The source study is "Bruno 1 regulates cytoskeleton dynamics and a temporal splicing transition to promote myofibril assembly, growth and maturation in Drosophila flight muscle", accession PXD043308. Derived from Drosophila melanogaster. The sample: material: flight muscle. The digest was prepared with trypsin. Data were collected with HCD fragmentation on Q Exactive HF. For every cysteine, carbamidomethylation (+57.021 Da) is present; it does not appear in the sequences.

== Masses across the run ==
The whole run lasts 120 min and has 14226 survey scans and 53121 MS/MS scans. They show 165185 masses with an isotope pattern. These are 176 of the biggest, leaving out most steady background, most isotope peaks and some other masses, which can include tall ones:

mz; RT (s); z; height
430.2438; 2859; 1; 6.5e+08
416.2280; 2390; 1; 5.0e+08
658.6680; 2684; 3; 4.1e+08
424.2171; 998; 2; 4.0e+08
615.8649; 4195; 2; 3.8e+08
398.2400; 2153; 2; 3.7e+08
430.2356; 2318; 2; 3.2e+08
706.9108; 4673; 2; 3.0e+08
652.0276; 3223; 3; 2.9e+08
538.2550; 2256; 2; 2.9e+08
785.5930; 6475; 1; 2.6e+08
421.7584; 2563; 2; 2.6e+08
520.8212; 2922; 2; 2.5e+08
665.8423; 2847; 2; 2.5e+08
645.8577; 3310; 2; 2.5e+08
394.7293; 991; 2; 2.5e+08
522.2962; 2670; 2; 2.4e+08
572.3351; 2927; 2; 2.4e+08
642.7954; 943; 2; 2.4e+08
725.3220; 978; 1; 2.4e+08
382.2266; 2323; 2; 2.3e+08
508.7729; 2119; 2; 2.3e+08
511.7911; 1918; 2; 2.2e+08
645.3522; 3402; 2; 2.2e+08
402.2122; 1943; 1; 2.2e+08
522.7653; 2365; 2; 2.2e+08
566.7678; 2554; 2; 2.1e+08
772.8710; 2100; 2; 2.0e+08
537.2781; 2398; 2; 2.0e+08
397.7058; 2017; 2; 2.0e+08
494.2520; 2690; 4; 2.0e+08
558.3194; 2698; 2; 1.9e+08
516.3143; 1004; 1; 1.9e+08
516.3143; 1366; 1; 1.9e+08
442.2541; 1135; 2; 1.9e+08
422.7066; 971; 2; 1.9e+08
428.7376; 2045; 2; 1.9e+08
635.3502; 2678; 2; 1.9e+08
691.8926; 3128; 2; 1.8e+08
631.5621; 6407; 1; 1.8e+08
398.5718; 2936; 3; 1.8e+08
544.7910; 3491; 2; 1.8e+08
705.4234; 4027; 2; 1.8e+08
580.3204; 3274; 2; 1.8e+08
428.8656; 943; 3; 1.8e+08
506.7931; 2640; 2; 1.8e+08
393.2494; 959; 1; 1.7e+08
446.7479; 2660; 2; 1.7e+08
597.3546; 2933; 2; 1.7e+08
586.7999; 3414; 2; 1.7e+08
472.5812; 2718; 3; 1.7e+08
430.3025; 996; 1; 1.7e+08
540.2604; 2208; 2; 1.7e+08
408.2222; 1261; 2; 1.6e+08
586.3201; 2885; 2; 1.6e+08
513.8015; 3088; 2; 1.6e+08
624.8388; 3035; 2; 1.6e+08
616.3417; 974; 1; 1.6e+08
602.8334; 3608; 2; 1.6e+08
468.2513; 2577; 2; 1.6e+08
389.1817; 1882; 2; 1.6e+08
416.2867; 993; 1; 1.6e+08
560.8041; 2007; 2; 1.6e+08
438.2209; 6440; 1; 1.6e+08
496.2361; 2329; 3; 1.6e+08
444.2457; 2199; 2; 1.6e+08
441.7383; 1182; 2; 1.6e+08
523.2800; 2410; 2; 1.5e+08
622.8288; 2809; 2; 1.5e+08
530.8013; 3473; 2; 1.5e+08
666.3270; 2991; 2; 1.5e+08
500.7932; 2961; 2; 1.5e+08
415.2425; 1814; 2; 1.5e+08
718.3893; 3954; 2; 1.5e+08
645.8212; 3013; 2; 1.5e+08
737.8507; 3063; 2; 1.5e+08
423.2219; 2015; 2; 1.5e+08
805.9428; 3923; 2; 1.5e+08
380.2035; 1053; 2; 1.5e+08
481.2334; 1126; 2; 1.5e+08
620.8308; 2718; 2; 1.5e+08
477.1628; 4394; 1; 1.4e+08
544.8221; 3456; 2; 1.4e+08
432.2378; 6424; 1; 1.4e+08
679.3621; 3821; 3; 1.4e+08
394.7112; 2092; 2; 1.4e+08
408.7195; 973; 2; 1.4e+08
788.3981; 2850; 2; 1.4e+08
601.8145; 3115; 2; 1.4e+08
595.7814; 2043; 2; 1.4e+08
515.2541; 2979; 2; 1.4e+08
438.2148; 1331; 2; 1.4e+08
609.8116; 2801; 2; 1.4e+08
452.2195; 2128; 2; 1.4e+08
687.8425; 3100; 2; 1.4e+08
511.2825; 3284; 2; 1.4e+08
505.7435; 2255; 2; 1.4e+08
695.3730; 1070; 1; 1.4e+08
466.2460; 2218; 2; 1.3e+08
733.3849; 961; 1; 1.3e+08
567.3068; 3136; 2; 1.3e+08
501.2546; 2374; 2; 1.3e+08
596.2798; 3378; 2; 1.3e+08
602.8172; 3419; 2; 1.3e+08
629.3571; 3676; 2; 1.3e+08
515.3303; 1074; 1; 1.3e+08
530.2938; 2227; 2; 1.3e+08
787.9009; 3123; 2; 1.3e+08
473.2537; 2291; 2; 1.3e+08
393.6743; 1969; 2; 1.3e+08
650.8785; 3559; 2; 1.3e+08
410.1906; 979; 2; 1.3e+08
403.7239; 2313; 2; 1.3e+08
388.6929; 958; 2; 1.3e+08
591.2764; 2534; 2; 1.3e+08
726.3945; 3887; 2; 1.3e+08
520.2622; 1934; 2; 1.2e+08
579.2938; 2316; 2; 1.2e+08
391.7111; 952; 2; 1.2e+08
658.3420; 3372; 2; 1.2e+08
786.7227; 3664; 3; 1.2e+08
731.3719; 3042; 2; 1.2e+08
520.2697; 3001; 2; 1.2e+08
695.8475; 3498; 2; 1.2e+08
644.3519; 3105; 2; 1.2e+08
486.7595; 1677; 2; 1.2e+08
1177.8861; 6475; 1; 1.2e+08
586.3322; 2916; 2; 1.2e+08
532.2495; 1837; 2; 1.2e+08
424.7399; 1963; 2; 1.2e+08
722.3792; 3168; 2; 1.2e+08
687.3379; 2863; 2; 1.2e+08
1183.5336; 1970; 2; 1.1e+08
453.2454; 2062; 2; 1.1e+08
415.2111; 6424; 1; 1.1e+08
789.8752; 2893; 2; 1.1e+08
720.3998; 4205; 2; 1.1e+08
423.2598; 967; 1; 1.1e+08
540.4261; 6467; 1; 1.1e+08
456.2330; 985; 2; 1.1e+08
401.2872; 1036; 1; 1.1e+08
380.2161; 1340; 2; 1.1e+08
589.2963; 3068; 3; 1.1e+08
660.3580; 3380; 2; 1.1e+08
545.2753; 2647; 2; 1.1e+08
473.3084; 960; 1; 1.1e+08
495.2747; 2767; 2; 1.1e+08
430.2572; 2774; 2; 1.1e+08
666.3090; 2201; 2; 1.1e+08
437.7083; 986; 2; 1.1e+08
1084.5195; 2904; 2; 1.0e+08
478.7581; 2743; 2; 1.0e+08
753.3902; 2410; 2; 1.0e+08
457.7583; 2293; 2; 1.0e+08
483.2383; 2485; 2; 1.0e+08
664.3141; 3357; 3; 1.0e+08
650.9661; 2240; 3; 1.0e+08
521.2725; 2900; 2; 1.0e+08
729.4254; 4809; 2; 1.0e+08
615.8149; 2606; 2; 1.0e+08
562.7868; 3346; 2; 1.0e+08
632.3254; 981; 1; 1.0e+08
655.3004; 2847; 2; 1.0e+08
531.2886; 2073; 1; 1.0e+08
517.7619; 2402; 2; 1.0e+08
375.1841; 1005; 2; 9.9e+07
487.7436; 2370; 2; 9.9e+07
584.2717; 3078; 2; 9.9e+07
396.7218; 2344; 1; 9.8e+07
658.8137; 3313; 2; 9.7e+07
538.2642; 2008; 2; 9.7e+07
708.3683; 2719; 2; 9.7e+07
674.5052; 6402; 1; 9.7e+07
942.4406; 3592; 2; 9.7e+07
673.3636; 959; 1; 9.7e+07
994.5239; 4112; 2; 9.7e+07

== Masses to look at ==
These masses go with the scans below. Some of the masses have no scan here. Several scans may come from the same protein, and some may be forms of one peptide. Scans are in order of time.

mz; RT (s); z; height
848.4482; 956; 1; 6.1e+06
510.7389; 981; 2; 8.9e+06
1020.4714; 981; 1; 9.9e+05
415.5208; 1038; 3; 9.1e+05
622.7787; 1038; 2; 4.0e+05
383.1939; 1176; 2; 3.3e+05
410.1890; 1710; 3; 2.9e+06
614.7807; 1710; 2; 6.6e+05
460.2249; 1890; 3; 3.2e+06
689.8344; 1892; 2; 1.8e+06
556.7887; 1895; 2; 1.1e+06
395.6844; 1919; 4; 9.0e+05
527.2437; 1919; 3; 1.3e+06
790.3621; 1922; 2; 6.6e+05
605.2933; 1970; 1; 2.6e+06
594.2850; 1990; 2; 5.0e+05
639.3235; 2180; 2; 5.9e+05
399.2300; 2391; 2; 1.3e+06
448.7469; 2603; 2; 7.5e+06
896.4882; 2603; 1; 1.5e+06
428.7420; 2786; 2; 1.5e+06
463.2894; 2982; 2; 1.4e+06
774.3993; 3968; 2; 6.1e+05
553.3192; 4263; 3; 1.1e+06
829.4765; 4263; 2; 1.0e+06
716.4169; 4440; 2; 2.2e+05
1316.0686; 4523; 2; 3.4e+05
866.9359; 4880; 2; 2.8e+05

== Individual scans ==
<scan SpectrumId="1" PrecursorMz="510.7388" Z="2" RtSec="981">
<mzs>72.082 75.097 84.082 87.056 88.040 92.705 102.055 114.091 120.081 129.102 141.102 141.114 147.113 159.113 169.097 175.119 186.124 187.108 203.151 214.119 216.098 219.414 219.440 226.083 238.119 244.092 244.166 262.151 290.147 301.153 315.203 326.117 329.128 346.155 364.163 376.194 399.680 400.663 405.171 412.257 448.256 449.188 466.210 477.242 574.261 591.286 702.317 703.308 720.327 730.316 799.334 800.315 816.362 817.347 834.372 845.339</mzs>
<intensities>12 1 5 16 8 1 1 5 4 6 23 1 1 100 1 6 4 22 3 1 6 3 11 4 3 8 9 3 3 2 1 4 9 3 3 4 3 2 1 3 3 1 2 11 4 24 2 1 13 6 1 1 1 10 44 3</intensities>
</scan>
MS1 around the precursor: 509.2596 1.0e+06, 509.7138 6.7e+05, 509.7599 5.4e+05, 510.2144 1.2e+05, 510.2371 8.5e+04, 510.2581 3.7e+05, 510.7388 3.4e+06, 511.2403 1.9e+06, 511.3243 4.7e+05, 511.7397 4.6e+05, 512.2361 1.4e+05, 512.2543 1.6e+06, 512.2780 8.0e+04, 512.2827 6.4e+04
Peptide call: SVNENTNSR (99%)
Matched peaks:
- 159.113: a2
- 834.372: y7
- 591.286: y5
- 187.108: b2
- 87.056: imm(N)
- 720.327: y6
- 72.082: imm(V)
- 477.242: y4
- 817.347: y7-NH3
- 244.092: internal-NE
- 216.098: internal-NT
- 175.119: y1
- 226.083: internal-NE-H2O
- 376.194: y3
- 574.261: y5-NH3
- 186.124: internal-VN-CO
- 262.151: y2
- 702.317: y6-H2O
- 301.153: b3
- 102.055: imm(E)
- 169.097: b2-H2O
- 703.308: y6-NH3
- 816.362: y7-H2O
- 214.119: internal-VN

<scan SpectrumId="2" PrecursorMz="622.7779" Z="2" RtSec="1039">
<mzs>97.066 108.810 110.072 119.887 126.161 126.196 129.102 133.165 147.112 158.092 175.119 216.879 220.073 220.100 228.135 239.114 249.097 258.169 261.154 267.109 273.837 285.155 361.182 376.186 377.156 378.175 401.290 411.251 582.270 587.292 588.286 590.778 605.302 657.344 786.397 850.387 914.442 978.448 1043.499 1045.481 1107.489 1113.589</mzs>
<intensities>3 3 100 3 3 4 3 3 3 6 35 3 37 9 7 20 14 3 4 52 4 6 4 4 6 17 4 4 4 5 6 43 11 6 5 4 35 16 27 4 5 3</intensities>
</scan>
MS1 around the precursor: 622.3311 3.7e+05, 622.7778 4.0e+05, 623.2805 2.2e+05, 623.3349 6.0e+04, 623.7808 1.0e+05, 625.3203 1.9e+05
Peptide call: HEQEYM(ox)HVR (99%)
Matched peaks:
- 110.072: imm(H)
- 267.109: b2
- 590.778: parent-CH4SO(2+)
- 175.119: y1
- 1043.499: y8-CH4SO
- 239.114: a2
- 978.448: y7
- 249.097: b2-H2O
- 377.156: b3-H2O
- 657.344: y5-CH4SO
- 158.092: y1-NH3
- 1107.489: y8
- 850.387: y6
- 411.251: y3

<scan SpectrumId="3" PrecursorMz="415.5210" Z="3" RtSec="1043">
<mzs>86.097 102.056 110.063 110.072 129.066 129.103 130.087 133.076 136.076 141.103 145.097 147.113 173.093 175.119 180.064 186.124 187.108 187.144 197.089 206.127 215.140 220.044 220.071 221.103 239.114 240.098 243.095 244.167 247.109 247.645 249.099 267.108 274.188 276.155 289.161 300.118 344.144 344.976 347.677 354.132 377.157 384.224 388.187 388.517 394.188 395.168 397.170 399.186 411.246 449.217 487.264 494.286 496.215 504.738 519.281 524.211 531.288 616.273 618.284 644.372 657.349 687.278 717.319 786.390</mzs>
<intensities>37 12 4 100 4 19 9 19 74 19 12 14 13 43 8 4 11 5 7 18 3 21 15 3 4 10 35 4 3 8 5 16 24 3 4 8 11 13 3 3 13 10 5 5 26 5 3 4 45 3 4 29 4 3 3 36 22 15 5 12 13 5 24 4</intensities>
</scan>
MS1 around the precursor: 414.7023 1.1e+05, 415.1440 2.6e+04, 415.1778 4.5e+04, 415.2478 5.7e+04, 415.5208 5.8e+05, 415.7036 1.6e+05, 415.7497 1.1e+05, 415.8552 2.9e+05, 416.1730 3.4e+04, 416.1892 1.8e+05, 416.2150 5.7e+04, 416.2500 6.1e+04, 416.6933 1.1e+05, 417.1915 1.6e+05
The same neutral mass as scan 2, at another charge and at about the same time. The peaks in common include scan 2's b2, y1 and y3.
Peptide call: HEQEYM(ox)HVR (99%)
Matched peaks:
- 110.072: imm(H)
- 136.076: imm(Y)
- 411.246: y3
- 175.119: y1
- 524.211: b4
- 494.286: y4-CH4SO
- 394.188: parent-CH4SO(3+)
- 274.188: y2
- 206.127: y3(2+)
- 267.108: b2
- 657.349: y5-CH4SO
- 377.157: b3-H2O
- 102.056: imm(E)
- 344.144: b5(2+)
- 687.278: b5
- 395.168: b3
- 249.099: b2-H2O
- 496.215: a4
- 786.390: y6-CH4SO
- 239.114: a2

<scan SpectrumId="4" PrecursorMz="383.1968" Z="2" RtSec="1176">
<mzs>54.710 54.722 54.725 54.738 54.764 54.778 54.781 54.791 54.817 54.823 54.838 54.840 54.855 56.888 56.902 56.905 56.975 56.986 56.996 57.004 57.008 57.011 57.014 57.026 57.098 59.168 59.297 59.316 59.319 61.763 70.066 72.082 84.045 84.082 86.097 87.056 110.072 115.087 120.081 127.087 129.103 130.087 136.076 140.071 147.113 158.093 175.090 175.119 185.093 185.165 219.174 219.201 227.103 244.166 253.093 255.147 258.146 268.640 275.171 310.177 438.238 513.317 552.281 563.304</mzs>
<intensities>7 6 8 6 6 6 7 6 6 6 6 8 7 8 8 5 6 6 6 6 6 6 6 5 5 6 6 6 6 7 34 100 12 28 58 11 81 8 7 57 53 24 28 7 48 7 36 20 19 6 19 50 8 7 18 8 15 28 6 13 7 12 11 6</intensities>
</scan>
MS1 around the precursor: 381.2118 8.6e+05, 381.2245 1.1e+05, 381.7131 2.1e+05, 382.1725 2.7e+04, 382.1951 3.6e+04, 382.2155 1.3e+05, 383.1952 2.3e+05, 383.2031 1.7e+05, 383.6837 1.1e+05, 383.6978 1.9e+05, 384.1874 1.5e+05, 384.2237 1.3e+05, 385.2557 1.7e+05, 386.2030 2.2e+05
Peptide call: GGVNYGAK (98%)
Matched peaks:
- 72.082: imm(V)
- 129.103: y1-H2O
- 147.113: y1
- 136.076: imm(Y)
- 84.082: imm(K-NH3)
- 130.087: y1-NH3
- 258.146: y3-NH3
- 552.281: y5
- 87.056: a2
- 438.238: y4
- 275.171: y3

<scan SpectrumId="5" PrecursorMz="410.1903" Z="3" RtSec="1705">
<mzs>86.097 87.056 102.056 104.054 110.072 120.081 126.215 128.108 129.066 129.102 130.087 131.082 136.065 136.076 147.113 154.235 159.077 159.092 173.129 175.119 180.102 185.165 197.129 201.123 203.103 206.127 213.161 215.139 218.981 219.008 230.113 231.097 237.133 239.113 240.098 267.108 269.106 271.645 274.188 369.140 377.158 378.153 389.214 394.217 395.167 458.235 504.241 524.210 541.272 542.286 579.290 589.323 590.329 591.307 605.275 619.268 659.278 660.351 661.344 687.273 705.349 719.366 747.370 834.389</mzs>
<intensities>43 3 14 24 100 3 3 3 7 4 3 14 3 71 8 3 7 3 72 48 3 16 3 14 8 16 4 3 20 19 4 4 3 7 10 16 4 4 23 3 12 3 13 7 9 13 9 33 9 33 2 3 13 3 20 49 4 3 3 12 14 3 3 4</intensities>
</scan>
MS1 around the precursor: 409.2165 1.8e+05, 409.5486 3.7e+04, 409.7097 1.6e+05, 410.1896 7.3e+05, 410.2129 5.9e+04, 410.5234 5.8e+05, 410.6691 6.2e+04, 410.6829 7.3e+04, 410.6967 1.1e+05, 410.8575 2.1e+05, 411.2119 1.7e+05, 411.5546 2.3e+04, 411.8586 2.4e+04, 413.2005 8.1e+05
Against scan 3, this peptide measures about 15.99 Da lighter. The peaks in common include scan 3's b2, b3, b4, b5, y1, y2 and y3(2+).
Peptide call: HEQEYMHVR (99%)
Matched peaks:
- 110.072: imm(H)
- 136.076: imm(Y)
- 175.119: y1
- 524.210: b4
- 542.286: y4
- 104.054: imm(M)
- 274.188: y2
- 267.108: b2
- 206.127: y3(2+)
- 102.056: imm(E)
- 705.349: y5
- 377.158: b3-H2O
- 687.273: b5
- 395.167: b3
- 394.217: y3-NH3
- 239.113: a2
- 659.278: a5
- 269.106: internal-MH
- 271.645: y4(2+)
- 834.389: y6
- 237.133: internal-HV

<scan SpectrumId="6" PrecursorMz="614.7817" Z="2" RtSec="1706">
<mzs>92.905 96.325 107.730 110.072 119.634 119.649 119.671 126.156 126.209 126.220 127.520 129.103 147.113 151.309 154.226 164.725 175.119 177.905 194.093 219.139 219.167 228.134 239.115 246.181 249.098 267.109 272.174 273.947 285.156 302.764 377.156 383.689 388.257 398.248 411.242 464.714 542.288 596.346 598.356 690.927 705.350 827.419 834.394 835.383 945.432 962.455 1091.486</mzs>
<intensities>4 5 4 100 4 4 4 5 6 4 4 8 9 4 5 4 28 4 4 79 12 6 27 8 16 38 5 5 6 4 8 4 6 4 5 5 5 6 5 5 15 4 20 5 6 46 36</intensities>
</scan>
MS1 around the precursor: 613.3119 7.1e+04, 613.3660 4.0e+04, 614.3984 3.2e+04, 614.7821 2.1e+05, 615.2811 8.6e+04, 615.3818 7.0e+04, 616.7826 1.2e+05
The same neutral mass as scan 5, at another charge and at about the same time. The peaks in common include that scan's b2, y1, y4, y5 and y6.
Peptide call: HEQEYMHVR (99%)
Matched peaks:
- 110.072: imm(H)
- 962.455: y7
- 267.109: b2
- 1091.486: y8
- 175.119: y1
- 239.115: a2
- 834.394: y6
- 249.098: b2-H2O
- 705.350: y5
- 377.156: b3-H2O
- 945.432: y7-NH3
- 542.288: y4

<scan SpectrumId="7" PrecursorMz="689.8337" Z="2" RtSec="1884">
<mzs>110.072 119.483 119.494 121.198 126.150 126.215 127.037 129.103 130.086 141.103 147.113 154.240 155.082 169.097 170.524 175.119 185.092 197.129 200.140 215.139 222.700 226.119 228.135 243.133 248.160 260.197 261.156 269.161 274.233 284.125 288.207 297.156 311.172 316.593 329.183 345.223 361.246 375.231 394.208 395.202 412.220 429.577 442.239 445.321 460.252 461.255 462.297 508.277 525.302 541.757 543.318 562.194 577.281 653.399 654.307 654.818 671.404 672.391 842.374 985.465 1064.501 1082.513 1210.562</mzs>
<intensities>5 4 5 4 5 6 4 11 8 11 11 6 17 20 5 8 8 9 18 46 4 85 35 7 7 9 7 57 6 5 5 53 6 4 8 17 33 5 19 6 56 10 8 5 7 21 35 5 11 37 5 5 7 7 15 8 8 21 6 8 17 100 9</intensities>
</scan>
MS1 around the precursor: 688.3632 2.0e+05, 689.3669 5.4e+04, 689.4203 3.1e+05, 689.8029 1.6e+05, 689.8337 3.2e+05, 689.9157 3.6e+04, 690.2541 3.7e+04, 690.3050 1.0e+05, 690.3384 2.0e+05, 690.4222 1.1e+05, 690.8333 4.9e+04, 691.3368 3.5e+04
Peptide call: APGAPGEEEVGHTK (99%)
Matched peaks:
- 1082.513: y10
- 226.119: b3
- 269.161: a4
- 297.156: b4
- 541.757: y10(2+)
- 169.097: b2
- 394.208: b5
- 155.082: internal-PG
- 1064.501: y10-H2O
- 654.307: y13(2+)
- 141.103: a2
- 147.113: y1
- 129.103: y1-H2O
- 1210.562: y12
- 130.086: y1-NH3
- 442.239: y4
- 985.465: y9
- 577.281: y11(2+)
- 248.160: y2
- 395.202: internal-VGHT
- 284.125: internal-PGE
- 110.072: imm(H)

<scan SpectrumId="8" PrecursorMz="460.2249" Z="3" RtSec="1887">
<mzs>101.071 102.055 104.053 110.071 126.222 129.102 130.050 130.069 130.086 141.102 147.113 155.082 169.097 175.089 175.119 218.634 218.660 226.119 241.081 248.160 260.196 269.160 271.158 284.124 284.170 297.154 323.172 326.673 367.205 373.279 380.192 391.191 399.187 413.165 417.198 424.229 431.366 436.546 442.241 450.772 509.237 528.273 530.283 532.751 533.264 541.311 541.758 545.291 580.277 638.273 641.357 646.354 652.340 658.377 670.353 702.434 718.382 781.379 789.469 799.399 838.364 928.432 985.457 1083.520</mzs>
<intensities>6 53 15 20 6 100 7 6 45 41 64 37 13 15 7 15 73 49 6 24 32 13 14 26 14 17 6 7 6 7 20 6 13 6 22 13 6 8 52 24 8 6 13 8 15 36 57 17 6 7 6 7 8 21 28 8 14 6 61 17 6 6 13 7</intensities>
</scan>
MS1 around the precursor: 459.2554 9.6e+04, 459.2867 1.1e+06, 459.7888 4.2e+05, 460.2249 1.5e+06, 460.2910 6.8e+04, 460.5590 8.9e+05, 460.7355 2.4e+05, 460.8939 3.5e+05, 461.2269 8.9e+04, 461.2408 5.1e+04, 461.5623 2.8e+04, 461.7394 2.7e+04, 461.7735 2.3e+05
The same neutral mass as scan 7, in a different charge state and at about the same time. Recurring here: that scan's b2, b3, b4, y1, y2, y4, y9 and y10(2+).
Peptide call: APGAPGEEEVGHTK (99%)
Matched peaks:
- 129.102: y1-H2O
- 147.113: y1
- 541.758: y10(2+)
- 102.055: imm(E)
- 442.241: y4
- 226.119: b3
- 130.086: y1-NH3
- 141.102: a2
- 155.082: internal-PG
- 541.311: y5
- 670.353: y6
- 284.124: internal-PGE
- 248.160: y2
- 380.192: internal-PGAPG
- 110.071: imm(H)
- 799.399: y7
- 297.154: b4
- 271.158: y5(2+)
- 985.457: y9
- 169.097: b2
- 269.160: a4
- 424.229: y4-H2O
- 652.340: y6-H2O
- 436.546: y13(3+)
- 509.237: internal-PGAPGE
- 532.751: y10-H2O(2+)
- 326.673: y6-H2O(2+)
- 580.277: b7
- 391.191: y7-H2O(2+)
- 928.432: y8
- 367.205: y3-H2O
- 781.379: y7-H2O
- 323.172: internal-PGAP
- 413.165: internal-PGEE
- 838.364: b9

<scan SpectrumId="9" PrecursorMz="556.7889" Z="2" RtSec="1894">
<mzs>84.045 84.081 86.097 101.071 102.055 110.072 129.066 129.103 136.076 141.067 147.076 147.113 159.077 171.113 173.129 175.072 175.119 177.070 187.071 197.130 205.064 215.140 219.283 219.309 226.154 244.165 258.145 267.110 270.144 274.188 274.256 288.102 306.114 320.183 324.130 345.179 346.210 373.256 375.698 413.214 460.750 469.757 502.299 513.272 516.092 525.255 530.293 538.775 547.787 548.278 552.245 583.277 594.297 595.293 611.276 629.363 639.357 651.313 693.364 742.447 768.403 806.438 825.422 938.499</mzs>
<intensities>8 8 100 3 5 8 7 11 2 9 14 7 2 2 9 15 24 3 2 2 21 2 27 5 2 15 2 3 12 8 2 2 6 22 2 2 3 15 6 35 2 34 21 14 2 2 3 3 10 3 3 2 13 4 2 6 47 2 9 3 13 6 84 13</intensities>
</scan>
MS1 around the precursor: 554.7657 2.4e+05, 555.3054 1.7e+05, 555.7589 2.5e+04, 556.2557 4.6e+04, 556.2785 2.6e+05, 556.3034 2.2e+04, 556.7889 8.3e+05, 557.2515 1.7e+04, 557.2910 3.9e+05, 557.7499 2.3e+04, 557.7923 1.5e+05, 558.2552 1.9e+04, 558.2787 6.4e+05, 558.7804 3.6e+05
Peptide call: SSIGEHEVVR (99%)
Matched peaks:
- 86.097: imm(L/I)
- 825.422: y7
- 639.357: y5
- 413.214: y7(2+)
- 469.757: y8(2+)
- 175.119: y1
- 320.183: y5(2+)
- 502.299: y4
- 373.256: y3
- 175.072: b2
- 147.076: a2
- 513.272: y9(2+)
- 768.403: y6
- 938.499: y8
- 270.144: b3-H2O
- 547.787: parent-H2O(2+)
- 110.072: imm(H)
- 84.045: imm(E-H2O)
- 274.188: y2
- 375.698: y6-H2O(2+)
- 102.055: imm(E)
- 548.278: parent-NH3(2+)
- 267.110: internal-EH
- 187.071: internal-GE
- 611.276: b6
- 345.179: b4
- 460.750: y8-H2O(2+)
- 324.130: internal-GEH
- 171.113: internal-IG
- 159.077: internal-GE-CO
- 258.145: internal-SIG

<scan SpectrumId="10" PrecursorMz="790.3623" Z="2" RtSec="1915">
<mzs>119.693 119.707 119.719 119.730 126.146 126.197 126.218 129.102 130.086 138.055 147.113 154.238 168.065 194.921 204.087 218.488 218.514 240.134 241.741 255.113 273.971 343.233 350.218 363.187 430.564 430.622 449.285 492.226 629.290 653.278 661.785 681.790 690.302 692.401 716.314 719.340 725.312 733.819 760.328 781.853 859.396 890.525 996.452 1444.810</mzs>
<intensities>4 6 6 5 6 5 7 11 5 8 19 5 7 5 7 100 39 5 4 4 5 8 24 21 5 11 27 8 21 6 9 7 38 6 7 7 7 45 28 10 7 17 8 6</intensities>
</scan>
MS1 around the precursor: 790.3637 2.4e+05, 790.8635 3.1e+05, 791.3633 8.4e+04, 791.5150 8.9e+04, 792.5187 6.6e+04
Peptide call: ISGPDNHVMHESEK (99%)
Matched peaks:
- 733.819: y13(2+)
- 690.302: y12(2+)
- 760.328: y6
- 629.290: y5
- 363.187: y3
- 147.113: y1
- 129.102: y1-H2O
- 781.853: parent-NH3(2+)
- 661.785: y11(2+)
- 996.452: y8
- 492.226: y4
- 681.790: y12-NH3(2+)
- 725.312: y13-NH3(2+)
- 859.396: y7
- 653.278: y11-NH3(2+)
- 130.086: y1-NH3
- 240.134: b3-H2O

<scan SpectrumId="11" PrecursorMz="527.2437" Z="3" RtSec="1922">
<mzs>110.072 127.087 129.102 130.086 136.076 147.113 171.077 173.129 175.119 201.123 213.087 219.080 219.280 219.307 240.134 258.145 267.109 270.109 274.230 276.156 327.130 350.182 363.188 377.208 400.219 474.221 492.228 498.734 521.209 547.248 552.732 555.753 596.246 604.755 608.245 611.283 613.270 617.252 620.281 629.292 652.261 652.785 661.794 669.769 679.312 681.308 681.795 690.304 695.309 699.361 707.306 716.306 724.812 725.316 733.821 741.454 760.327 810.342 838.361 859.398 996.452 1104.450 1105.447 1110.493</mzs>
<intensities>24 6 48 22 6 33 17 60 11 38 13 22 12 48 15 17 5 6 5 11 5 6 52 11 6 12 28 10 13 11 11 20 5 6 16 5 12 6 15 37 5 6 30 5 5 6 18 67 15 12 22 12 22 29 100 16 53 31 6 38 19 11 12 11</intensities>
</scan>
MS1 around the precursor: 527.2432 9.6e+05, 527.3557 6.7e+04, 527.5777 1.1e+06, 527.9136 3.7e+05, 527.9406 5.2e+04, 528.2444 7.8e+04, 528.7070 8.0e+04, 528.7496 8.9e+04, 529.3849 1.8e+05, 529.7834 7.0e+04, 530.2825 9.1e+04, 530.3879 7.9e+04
The same neutral mass as scan 10, at another charge and at about the same time. Shared peaks include that scan's y4, y5, y6, y7, y8, y11(2+), y12(2+) and y13(2+).
Peptide call: ISGPDNHVMHESEK (99%)
Matched peaks:
- 733.821: y13(2+)
- 690.304: y12(2+)
- 173.129: a2
- 760.327: y6
- 363.188: y3
- 129.102: y1-H2O
- 859.398: y7
- 201.123: b2
- 629.292: y5
- 147.113: y1
- 661.794: y11(2+)
- 725.316: y13-NH3(2+)
- 492.228: y4
- 110.072: imm(H)
- 724.812: y13-H2O(2+)
- 130.086: y1-NH3
- 555.753: y9(2+)
- 996.452: y8
- 681.795: y12-NH3(2+)
- 258.145: b3
- 240.134: b3-H2O
- 213.087: internal-PD
- 613.270: y10(2+)
- 474.221: y4-H2O
- 276.156: y2
- 547.248: y9-NH3(2+)
- 1110.493: y9
- 498.734: y8(2+)
- 652.785: b12(2+)
- 681.308: y12-H2O(2+)
- 270.109: internal-GPD
- 604.755: y10-NH3(2+)
- 267.109: internal-HE
- 611.283: y5-H2O
- 327.130: internal-PDN

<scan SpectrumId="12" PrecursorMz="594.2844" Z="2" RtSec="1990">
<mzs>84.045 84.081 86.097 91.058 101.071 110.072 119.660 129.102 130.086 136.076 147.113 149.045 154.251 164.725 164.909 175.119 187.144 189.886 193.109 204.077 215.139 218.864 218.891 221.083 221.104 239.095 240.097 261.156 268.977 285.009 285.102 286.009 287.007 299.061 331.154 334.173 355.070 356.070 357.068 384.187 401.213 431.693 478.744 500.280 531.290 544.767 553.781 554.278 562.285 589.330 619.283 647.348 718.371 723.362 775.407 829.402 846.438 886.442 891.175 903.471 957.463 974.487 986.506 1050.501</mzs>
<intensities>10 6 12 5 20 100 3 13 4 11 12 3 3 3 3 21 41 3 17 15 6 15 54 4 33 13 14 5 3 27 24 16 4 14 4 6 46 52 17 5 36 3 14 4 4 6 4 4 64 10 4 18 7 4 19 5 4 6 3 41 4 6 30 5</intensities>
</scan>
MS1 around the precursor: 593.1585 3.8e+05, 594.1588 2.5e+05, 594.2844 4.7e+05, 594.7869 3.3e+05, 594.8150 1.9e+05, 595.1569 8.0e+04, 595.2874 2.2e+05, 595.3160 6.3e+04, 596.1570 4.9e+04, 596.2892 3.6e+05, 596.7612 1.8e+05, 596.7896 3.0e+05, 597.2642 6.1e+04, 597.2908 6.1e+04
Peptide call: HM(ox)QQFVPER (99%)
Matched peaks:
- 110.072: imm(H)
- 562.285: parent-CH4SO(2+)
- 903.471: y7
- 401.213: y3
- 221.104: b2-CH4SO
- 986.506: y8-CH4SO
- 285.102: b2
- 175.119: y1
- 101.071: imm(Q)
- 775.407: y6
- 647.348: y5
- 84.045: imm(E-H2O)
- 886.442: y7-NH3
- 384.187: y3-NH3
- 1050.501: y8
- 500.280: y4

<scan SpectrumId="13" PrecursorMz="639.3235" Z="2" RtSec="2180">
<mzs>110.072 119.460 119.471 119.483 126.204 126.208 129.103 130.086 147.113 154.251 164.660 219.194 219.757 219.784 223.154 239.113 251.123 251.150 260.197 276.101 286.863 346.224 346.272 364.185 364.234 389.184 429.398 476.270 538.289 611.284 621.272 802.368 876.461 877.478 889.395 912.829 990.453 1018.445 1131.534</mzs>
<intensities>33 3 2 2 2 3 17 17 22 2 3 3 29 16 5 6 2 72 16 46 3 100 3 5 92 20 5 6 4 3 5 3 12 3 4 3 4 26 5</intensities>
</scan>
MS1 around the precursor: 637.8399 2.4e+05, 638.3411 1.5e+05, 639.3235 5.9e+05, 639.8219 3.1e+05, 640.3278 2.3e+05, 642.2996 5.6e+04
Peptide call: SDQSRLDSELK (80%)
Matched peaks:
- 1018.445: b9
- 147.113: y1
- 130.086: y1-NH3
- 129.103: y1-H2O
- 260.197: y2
- 476.270: y4
- 1131.534: b10
- 990.453: a9
- 889.395: b8
- 538.289: y9(2+)
- 802.368: b7

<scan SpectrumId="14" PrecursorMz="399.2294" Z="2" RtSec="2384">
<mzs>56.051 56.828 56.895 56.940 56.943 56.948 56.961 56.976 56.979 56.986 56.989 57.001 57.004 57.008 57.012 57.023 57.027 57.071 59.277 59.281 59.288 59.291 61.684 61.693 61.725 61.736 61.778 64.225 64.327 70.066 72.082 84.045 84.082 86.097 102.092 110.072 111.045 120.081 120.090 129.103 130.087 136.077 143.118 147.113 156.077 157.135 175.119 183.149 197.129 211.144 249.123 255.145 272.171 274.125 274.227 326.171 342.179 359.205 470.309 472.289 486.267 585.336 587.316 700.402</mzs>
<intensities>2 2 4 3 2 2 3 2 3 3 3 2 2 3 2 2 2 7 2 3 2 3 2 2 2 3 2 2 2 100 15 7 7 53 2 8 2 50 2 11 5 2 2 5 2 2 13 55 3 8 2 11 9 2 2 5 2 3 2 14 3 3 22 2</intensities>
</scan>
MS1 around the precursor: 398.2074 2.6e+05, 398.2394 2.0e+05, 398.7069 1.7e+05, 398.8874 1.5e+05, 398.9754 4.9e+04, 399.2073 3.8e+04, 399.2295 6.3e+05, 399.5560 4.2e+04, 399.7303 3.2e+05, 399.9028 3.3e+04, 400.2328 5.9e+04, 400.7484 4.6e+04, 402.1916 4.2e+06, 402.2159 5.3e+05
Peptide call: PIDLSPR (99%)
Matched peaks:
- 70.066: imm(P)
- 183.149: a2
- 86.097: imm(L/I)
- 587.316: y5
- 472.289: y4
- 175.119: y1
- 255.145: y2-NH3
- 272.171: y2
- 211.144: b2
- 326.171: b3
- 359.205: y3
- 700.402: y6
- 342.179: y3-NH3

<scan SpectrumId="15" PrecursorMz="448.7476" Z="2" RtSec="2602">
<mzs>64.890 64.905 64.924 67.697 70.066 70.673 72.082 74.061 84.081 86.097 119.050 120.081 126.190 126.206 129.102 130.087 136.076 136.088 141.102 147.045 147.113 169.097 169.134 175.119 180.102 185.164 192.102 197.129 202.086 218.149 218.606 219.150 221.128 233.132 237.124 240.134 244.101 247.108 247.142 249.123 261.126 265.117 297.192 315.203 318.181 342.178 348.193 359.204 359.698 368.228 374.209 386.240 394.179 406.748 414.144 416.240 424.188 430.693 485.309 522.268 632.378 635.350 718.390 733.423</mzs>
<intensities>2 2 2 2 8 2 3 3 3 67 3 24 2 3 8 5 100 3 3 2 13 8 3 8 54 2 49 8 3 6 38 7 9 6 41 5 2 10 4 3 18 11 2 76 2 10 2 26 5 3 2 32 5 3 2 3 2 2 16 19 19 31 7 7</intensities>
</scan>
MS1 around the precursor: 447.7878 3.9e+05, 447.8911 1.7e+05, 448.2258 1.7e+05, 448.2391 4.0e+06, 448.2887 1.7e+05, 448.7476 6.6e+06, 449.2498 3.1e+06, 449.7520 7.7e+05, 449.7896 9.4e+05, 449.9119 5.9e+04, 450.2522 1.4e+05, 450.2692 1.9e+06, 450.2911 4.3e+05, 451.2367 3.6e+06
Peptide call: YTFVAPAK (99%)
Matched peaks:
- 136.076: imm(Y)
- 315.203: y3
- 237.124: a2
- 386.240: y4
- 120.081: imm(F)
- 632.378: y6
- 485.309: y5
- 147.113: y1
- 265.117: b2
- 247.108: b2-H2O
- 221.128: internal-TF-CO
- 70.066: imm(P)
- 129.102: y1-H2O
- 169.097: internal-AP
- 733.423: y7
- 219.150: internal-FV-CO
- 218.149: y2
- 130.087: y1-NH3
- 240.134: internal-APA
- 394.179: b3-H2O
- 247.142: internal-FV
- 249.123: internal-TF
- 72.082: imm(V)
- 74.061: imm(T)
- 84.081: imm(K-NH3)
- 141.102: internal-AP-CO
- 368.228: y4-H2O
- 297.192: y3-H2O
- 348.193: internal-TFV
- 318.181: internal-FVA

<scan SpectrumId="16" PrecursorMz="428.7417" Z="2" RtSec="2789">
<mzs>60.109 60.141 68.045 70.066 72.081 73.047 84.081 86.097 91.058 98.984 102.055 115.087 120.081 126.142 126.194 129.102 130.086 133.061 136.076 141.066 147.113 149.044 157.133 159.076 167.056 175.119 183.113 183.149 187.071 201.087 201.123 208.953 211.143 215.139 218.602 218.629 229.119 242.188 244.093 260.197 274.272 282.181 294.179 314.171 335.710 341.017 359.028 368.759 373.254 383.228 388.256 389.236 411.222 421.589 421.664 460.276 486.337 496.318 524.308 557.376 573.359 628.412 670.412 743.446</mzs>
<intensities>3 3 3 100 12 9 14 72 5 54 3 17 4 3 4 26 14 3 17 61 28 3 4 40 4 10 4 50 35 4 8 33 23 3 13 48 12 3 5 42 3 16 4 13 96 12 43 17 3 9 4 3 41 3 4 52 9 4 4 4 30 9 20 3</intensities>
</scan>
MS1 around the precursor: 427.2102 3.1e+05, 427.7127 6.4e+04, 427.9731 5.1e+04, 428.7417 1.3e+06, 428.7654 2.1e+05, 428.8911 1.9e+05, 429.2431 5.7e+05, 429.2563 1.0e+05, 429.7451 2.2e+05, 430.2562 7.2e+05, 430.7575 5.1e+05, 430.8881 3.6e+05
Peptide call: EAIPADLK (40%)
Matched peaks:
- 70.066: imm(P)
- 86.097: imm(L/I)
- 260.197: y2
- 411.222: b4
- 147.113: y1
- 129.102: y1-H2O
- 282.181: internal-AIP
- 130.086: y1-NH3
- 84.081: imm(K-NH3)
- 314.171: b3
- 383.228: a4
- 201.087: b2
- 102.055: a1
- 242.188: y2-H2O

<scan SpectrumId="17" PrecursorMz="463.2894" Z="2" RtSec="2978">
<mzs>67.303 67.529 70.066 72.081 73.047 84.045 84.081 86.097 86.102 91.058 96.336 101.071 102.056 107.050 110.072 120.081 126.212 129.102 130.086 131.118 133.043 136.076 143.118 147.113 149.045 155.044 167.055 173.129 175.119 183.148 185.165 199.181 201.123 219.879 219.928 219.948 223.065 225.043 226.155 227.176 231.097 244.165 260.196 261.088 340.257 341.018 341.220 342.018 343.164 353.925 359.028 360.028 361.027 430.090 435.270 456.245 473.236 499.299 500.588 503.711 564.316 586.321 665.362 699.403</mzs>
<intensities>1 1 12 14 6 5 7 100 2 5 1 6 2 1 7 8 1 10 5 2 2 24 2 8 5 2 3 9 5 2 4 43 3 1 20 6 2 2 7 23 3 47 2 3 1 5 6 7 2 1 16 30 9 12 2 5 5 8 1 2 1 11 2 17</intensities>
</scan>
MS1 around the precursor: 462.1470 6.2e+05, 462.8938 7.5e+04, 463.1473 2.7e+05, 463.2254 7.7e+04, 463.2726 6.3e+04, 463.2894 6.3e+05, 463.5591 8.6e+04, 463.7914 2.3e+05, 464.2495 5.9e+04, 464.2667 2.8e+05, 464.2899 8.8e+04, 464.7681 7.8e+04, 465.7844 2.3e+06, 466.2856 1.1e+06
Peptide call: LLILNDPK (99%)
Matched peaks:
- 86.097: imm(L/I)
- 244.165: y2
- 199.181: a2
- 227.176: b2
- 699.403: y6
- 70.066: imm(P)
- 586.321: y5
- 129.102: y1-H2O
- 147.113: y1
- 84.081: imm(K-NH3)
- 226.155: y2-H2O
- 341.220: internal-ILN
- 456.245: internal-ILND
- 130.086: y1-NH3
- 473.236: y4
- 343.164: internal-LND
- 340.257: b3

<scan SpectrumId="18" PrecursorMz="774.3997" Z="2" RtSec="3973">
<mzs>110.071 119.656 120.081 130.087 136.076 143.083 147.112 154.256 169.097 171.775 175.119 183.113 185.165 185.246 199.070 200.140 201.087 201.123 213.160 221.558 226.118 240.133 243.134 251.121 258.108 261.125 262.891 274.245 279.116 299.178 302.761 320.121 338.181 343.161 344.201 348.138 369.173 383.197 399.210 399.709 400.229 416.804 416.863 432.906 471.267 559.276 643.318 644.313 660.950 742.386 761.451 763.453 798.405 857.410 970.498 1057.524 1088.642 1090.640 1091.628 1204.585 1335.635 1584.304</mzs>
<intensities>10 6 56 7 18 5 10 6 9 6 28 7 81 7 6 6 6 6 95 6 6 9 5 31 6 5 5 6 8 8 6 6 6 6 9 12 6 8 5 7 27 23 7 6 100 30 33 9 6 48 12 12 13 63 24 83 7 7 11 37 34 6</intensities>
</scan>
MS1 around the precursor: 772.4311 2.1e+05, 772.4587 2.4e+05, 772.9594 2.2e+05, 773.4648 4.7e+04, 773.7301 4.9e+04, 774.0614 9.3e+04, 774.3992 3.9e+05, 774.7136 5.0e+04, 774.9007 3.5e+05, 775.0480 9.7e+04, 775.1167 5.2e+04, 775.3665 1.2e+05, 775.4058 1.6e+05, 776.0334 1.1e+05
Peptide call: LVMFSIDVGDAPQR (99%)
Matched peaks:
- 471.267: y4
- 213.160: b2
- 1057.524: y10
- 185.165: a2
- 857.410: y8
- 120.081: imm(F)
- 742.386: y7
- 1204.585: y11
- 1335.635: y12
- 643.318: y6
- 251.121: internal-MF-CO
- 175.119: y1
- 400.229: y3
- 970.498: y9
- 169.097: internal-AP
- 344.201: b3
- 279.116: internal-MF
- 183.113: internal-SI-H2O
- 226.118: internal-PQ
- 343.161: internal-VGDA
- 201.123: internal-SI

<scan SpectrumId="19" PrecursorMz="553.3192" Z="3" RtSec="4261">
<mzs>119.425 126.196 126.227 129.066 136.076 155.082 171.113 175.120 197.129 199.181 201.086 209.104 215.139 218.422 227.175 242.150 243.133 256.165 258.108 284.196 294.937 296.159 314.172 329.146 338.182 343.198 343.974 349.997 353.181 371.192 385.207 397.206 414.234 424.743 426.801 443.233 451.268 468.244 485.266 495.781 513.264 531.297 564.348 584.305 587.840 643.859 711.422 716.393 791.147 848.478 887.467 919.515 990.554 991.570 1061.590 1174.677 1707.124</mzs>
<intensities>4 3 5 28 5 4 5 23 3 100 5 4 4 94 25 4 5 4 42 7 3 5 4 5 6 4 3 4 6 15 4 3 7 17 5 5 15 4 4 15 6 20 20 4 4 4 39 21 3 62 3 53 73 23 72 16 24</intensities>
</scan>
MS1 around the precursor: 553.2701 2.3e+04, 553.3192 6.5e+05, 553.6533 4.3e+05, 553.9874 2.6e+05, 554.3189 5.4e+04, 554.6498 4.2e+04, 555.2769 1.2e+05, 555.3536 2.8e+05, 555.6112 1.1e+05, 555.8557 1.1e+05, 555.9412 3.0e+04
Peptide call: ILGAELAAAHFILYR (99%)
Matched peaks:
- 199.181: a2
- 990.554: y8
- 1061.590: y9
- 848.478: y6
- 919.515: y7
- 258.108: internal-GAE
- 711.422: y5
- 129.066: internal-GA
- 227.175: b2
- 175.120: y1
- 716.393: y13(2+)
- 564.348: y4
- 531.297: y9(2+)
- 424.743: y6(2+)
- 1174.677: y10
- 371.192: internal-LGAE
- 495.781: y8(2+)
- 451.268: y3
- 284.196: b3
- 338.182: y2
- 243.133: internal-EL
- 171.113: internal-LG
- 296.159: internal-AEL-H2O
- 136.076: imm(Y)
- 201.086: internal-AE
- 242.150: internal-LGA
- 215.139: internal-EL-CO
- 587.840: y10(2+)
- 385.207: internal-AELA
- 209.104: internal-AH
- 314.172: internal-AEL
- 256.165: internal-LAA

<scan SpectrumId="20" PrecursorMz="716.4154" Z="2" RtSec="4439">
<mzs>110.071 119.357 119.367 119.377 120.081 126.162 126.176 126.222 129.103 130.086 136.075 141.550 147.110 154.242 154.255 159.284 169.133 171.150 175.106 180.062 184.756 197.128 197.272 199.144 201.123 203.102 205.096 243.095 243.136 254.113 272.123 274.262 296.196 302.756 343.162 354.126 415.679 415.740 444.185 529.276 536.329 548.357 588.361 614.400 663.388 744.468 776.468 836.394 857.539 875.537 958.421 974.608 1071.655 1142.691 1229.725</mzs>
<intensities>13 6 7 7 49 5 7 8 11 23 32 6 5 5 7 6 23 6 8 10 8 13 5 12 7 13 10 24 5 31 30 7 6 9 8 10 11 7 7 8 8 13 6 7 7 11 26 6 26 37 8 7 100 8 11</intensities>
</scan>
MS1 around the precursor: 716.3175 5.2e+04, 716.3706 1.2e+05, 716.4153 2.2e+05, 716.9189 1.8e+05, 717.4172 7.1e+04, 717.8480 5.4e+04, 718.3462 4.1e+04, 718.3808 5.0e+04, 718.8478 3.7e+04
Peptide call: TTSAPVVIDFLIR (99%)
Matched peaks:
- 1071.655: y9
- 120.081: imm(F)
- 875.537: y7
- 272.123: b3-H2O
- 776.468: y6
- 857.539: y7-H2O
- 169.133: internal-PV-CO
- 203.102: b2
- 197.128: internal-PV
- 548.357: y4
- 199.144: internal-VV
- 1229.725: y11
- 175.106: a2
- 1142.691: y10
- 343.162: b4-H2O
- 536.329: y9(2+)
- 974.608: y8
- 663.388: y5
- 296.196: internal-PVV
- 171.150: internal-VV-CO

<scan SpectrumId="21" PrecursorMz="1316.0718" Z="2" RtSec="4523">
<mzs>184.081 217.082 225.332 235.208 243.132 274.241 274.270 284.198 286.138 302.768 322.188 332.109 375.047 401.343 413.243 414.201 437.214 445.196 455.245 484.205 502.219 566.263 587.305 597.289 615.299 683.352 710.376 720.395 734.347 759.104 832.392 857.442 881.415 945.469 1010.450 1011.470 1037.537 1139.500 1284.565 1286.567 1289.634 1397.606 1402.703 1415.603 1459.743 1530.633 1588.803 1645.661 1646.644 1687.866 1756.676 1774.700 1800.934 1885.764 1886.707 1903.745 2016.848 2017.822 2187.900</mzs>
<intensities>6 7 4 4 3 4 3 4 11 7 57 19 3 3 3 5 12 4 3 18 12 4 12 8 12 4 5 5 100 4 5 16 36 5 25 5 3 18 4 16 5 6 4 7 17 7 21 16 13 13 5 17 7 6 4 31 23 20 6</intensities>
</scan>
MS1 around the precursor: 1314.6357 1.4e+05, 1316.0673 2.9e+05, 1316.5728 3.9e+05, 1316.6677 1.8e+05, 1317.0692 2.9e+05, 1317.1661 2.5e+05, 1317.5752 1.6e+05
Peptide call: SEDLGLLEEDDEFEEFPAEDFR (99%)
Matched peaks:
- 734.347: y6
- 322.188: y2
- 881.415: y7
- 1903.745: y15
- 1010.450: y8
- 2016.848: y16
- 332.109: b3
- 484.205: b5-H2O
- 1139.500: y9
- 1774.700: y14
- 1645.661: y13
- 1286.567: y10
- 437.214: y3
- 615.299: b6
- 502.219: b5
- 587.305: a6
- 286.138: internal-DLG
- 597.289: b6-H2O
- 1530.633: y12
- 1415.603: y11
- 217.082: b2
- 1885.764: y15-H2O
- 1397.606: y11-H2O
- 1756.676: y14-H2O
- 710.376: b7-H2O
- 1886.707: y15-NH3
- 566.263: y4
- 445.196: b4
- 284.198: internal-LGL
- 243.132: internal-LE
Probably mixed in: VINDNFEIVEGLMTTVHATTATQK, charge 2, m/z 1316.67; its peaks: y8 857.442, b8 945.469, y15 1588.803, y16 1687.866

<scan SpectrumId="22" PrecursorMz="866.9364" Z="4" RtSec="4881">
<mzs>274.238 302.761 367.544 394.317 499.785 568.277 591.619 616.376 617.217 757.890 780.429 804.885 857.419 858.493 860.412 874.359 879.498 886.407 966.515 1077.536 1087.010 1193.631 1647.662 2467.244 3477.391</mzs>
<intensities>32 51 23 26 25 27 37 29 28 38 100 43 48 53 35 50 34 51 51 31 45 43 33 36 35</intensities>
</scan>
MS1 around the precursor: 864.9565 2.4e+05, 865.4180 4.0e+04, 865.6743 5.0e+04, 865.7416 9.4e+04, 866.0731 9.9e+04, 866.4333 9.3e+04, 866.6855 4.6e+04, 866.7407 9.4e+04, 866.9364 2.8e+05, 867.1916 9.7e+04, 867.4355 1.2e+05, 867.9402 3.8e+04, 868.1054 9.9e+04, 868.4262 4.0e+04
Peptide call: APYLHSVHASAVTCNYLASEVVQSVYESILR selected as M+1 (55%)
Matched peaks:
- 780.429: y6
- 966.515: y8
- 886.407: b16(2+)
- 804.885: b15(2+)
- 1193.631: y10
- 879.498: y7

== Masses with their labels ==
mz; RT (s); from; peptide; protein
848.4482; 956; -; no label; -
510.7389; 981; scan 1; SVNENTNSR; CHOp24
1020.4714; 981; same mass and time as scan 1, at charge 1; SVNENTNSR; CHOp24
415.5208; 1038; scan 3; HEQEYM(ox)HVR; CHOp24
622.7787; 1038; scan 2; HEQEYM(ox)HVR; CHOp24
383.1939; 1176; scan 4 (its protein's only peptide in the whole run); GGVNYGAK; Grik (rests on one peptide)
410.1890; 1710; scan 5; HEQEYMHVR; CHOp24
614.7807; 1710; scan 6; HEQEYMHVR; CHOp24
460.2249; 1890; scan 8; APGAPGEEEVGHTK; CHOp24
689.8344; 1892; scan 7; APGAPGEEEVGHTK; CHOp24
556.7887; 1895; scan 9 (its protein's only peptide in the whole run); SSIGEHEVVR; bez (rests on one peptide)
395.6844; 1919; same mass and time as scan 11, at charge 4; ISGPDNHVMHESEK; CHOp24
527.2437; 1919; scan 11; ISGPDNHVMHESEK; CHOp24
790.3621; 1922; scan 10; ISGPDNHVMHESEK; CHOp24
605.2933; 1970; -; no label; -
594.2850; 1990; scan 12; HM(ox)QQFVPER; Dmac2
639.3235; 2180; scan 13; SDQSRLDSELK (uncertain); KRT1 of Homo sapiens (or a close relative), a contaminant, if the peptide is right
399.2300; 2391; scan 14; PIDLSPR; Dmac2
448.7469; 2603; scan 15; YTFVAPAK; CHOp24
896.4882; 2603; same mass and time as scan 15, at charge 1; YTFVAPAK; CHOp24
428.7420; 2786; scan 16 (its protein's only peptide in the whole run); EAIPADLK (only a guess); p130CAS, if the peptide is right (rests on one peptide)
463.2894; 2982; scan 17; LLILNDPK; Dmac2
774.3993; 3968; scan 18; LVMFSIDVGDAPQR; CHOp24
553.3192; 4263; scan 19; ILGAELAAAHFILYR; Dmac2
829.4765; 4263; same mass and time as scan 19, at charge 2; ILGAELAAAHFILYR; Dmac2
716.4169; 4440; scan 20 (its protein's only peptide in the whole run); TTSAPVVIDFLIR; LD01937p (Q7PLS1) (rests on one peptide)
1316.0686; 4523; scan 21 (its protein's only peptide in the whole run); SEDLGLLEEDDEFEEFPAEDFR; Sem1 (rests on one peptide)
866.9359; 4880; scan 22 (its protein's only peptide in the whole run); APYLHSVHASAVTCNYLASEVVQSVYESILR selected as M+1 (uncertain); l(2)gl, if the peptide is right (rests on one peptide)

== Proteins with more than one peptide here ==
- Scans 1, 2, 3, 5, 6, 7, 8, 10, 11, 15 and 18: 6 peptides of CHOp24, isoform A (CHOp24, Q9W4K0). These scans cover residues 65-78, 84-91, 109-136, 153-161 and 167-175 of its 208 residues.
- Scans 12, 14, 17 and 19: 4 peptides of Distal membrane arm assembly component 2 (Dmac2, Q9VPC1). These scans cover residues 91-97, 113-121, 124-138 and 248-255 of its 284 residues.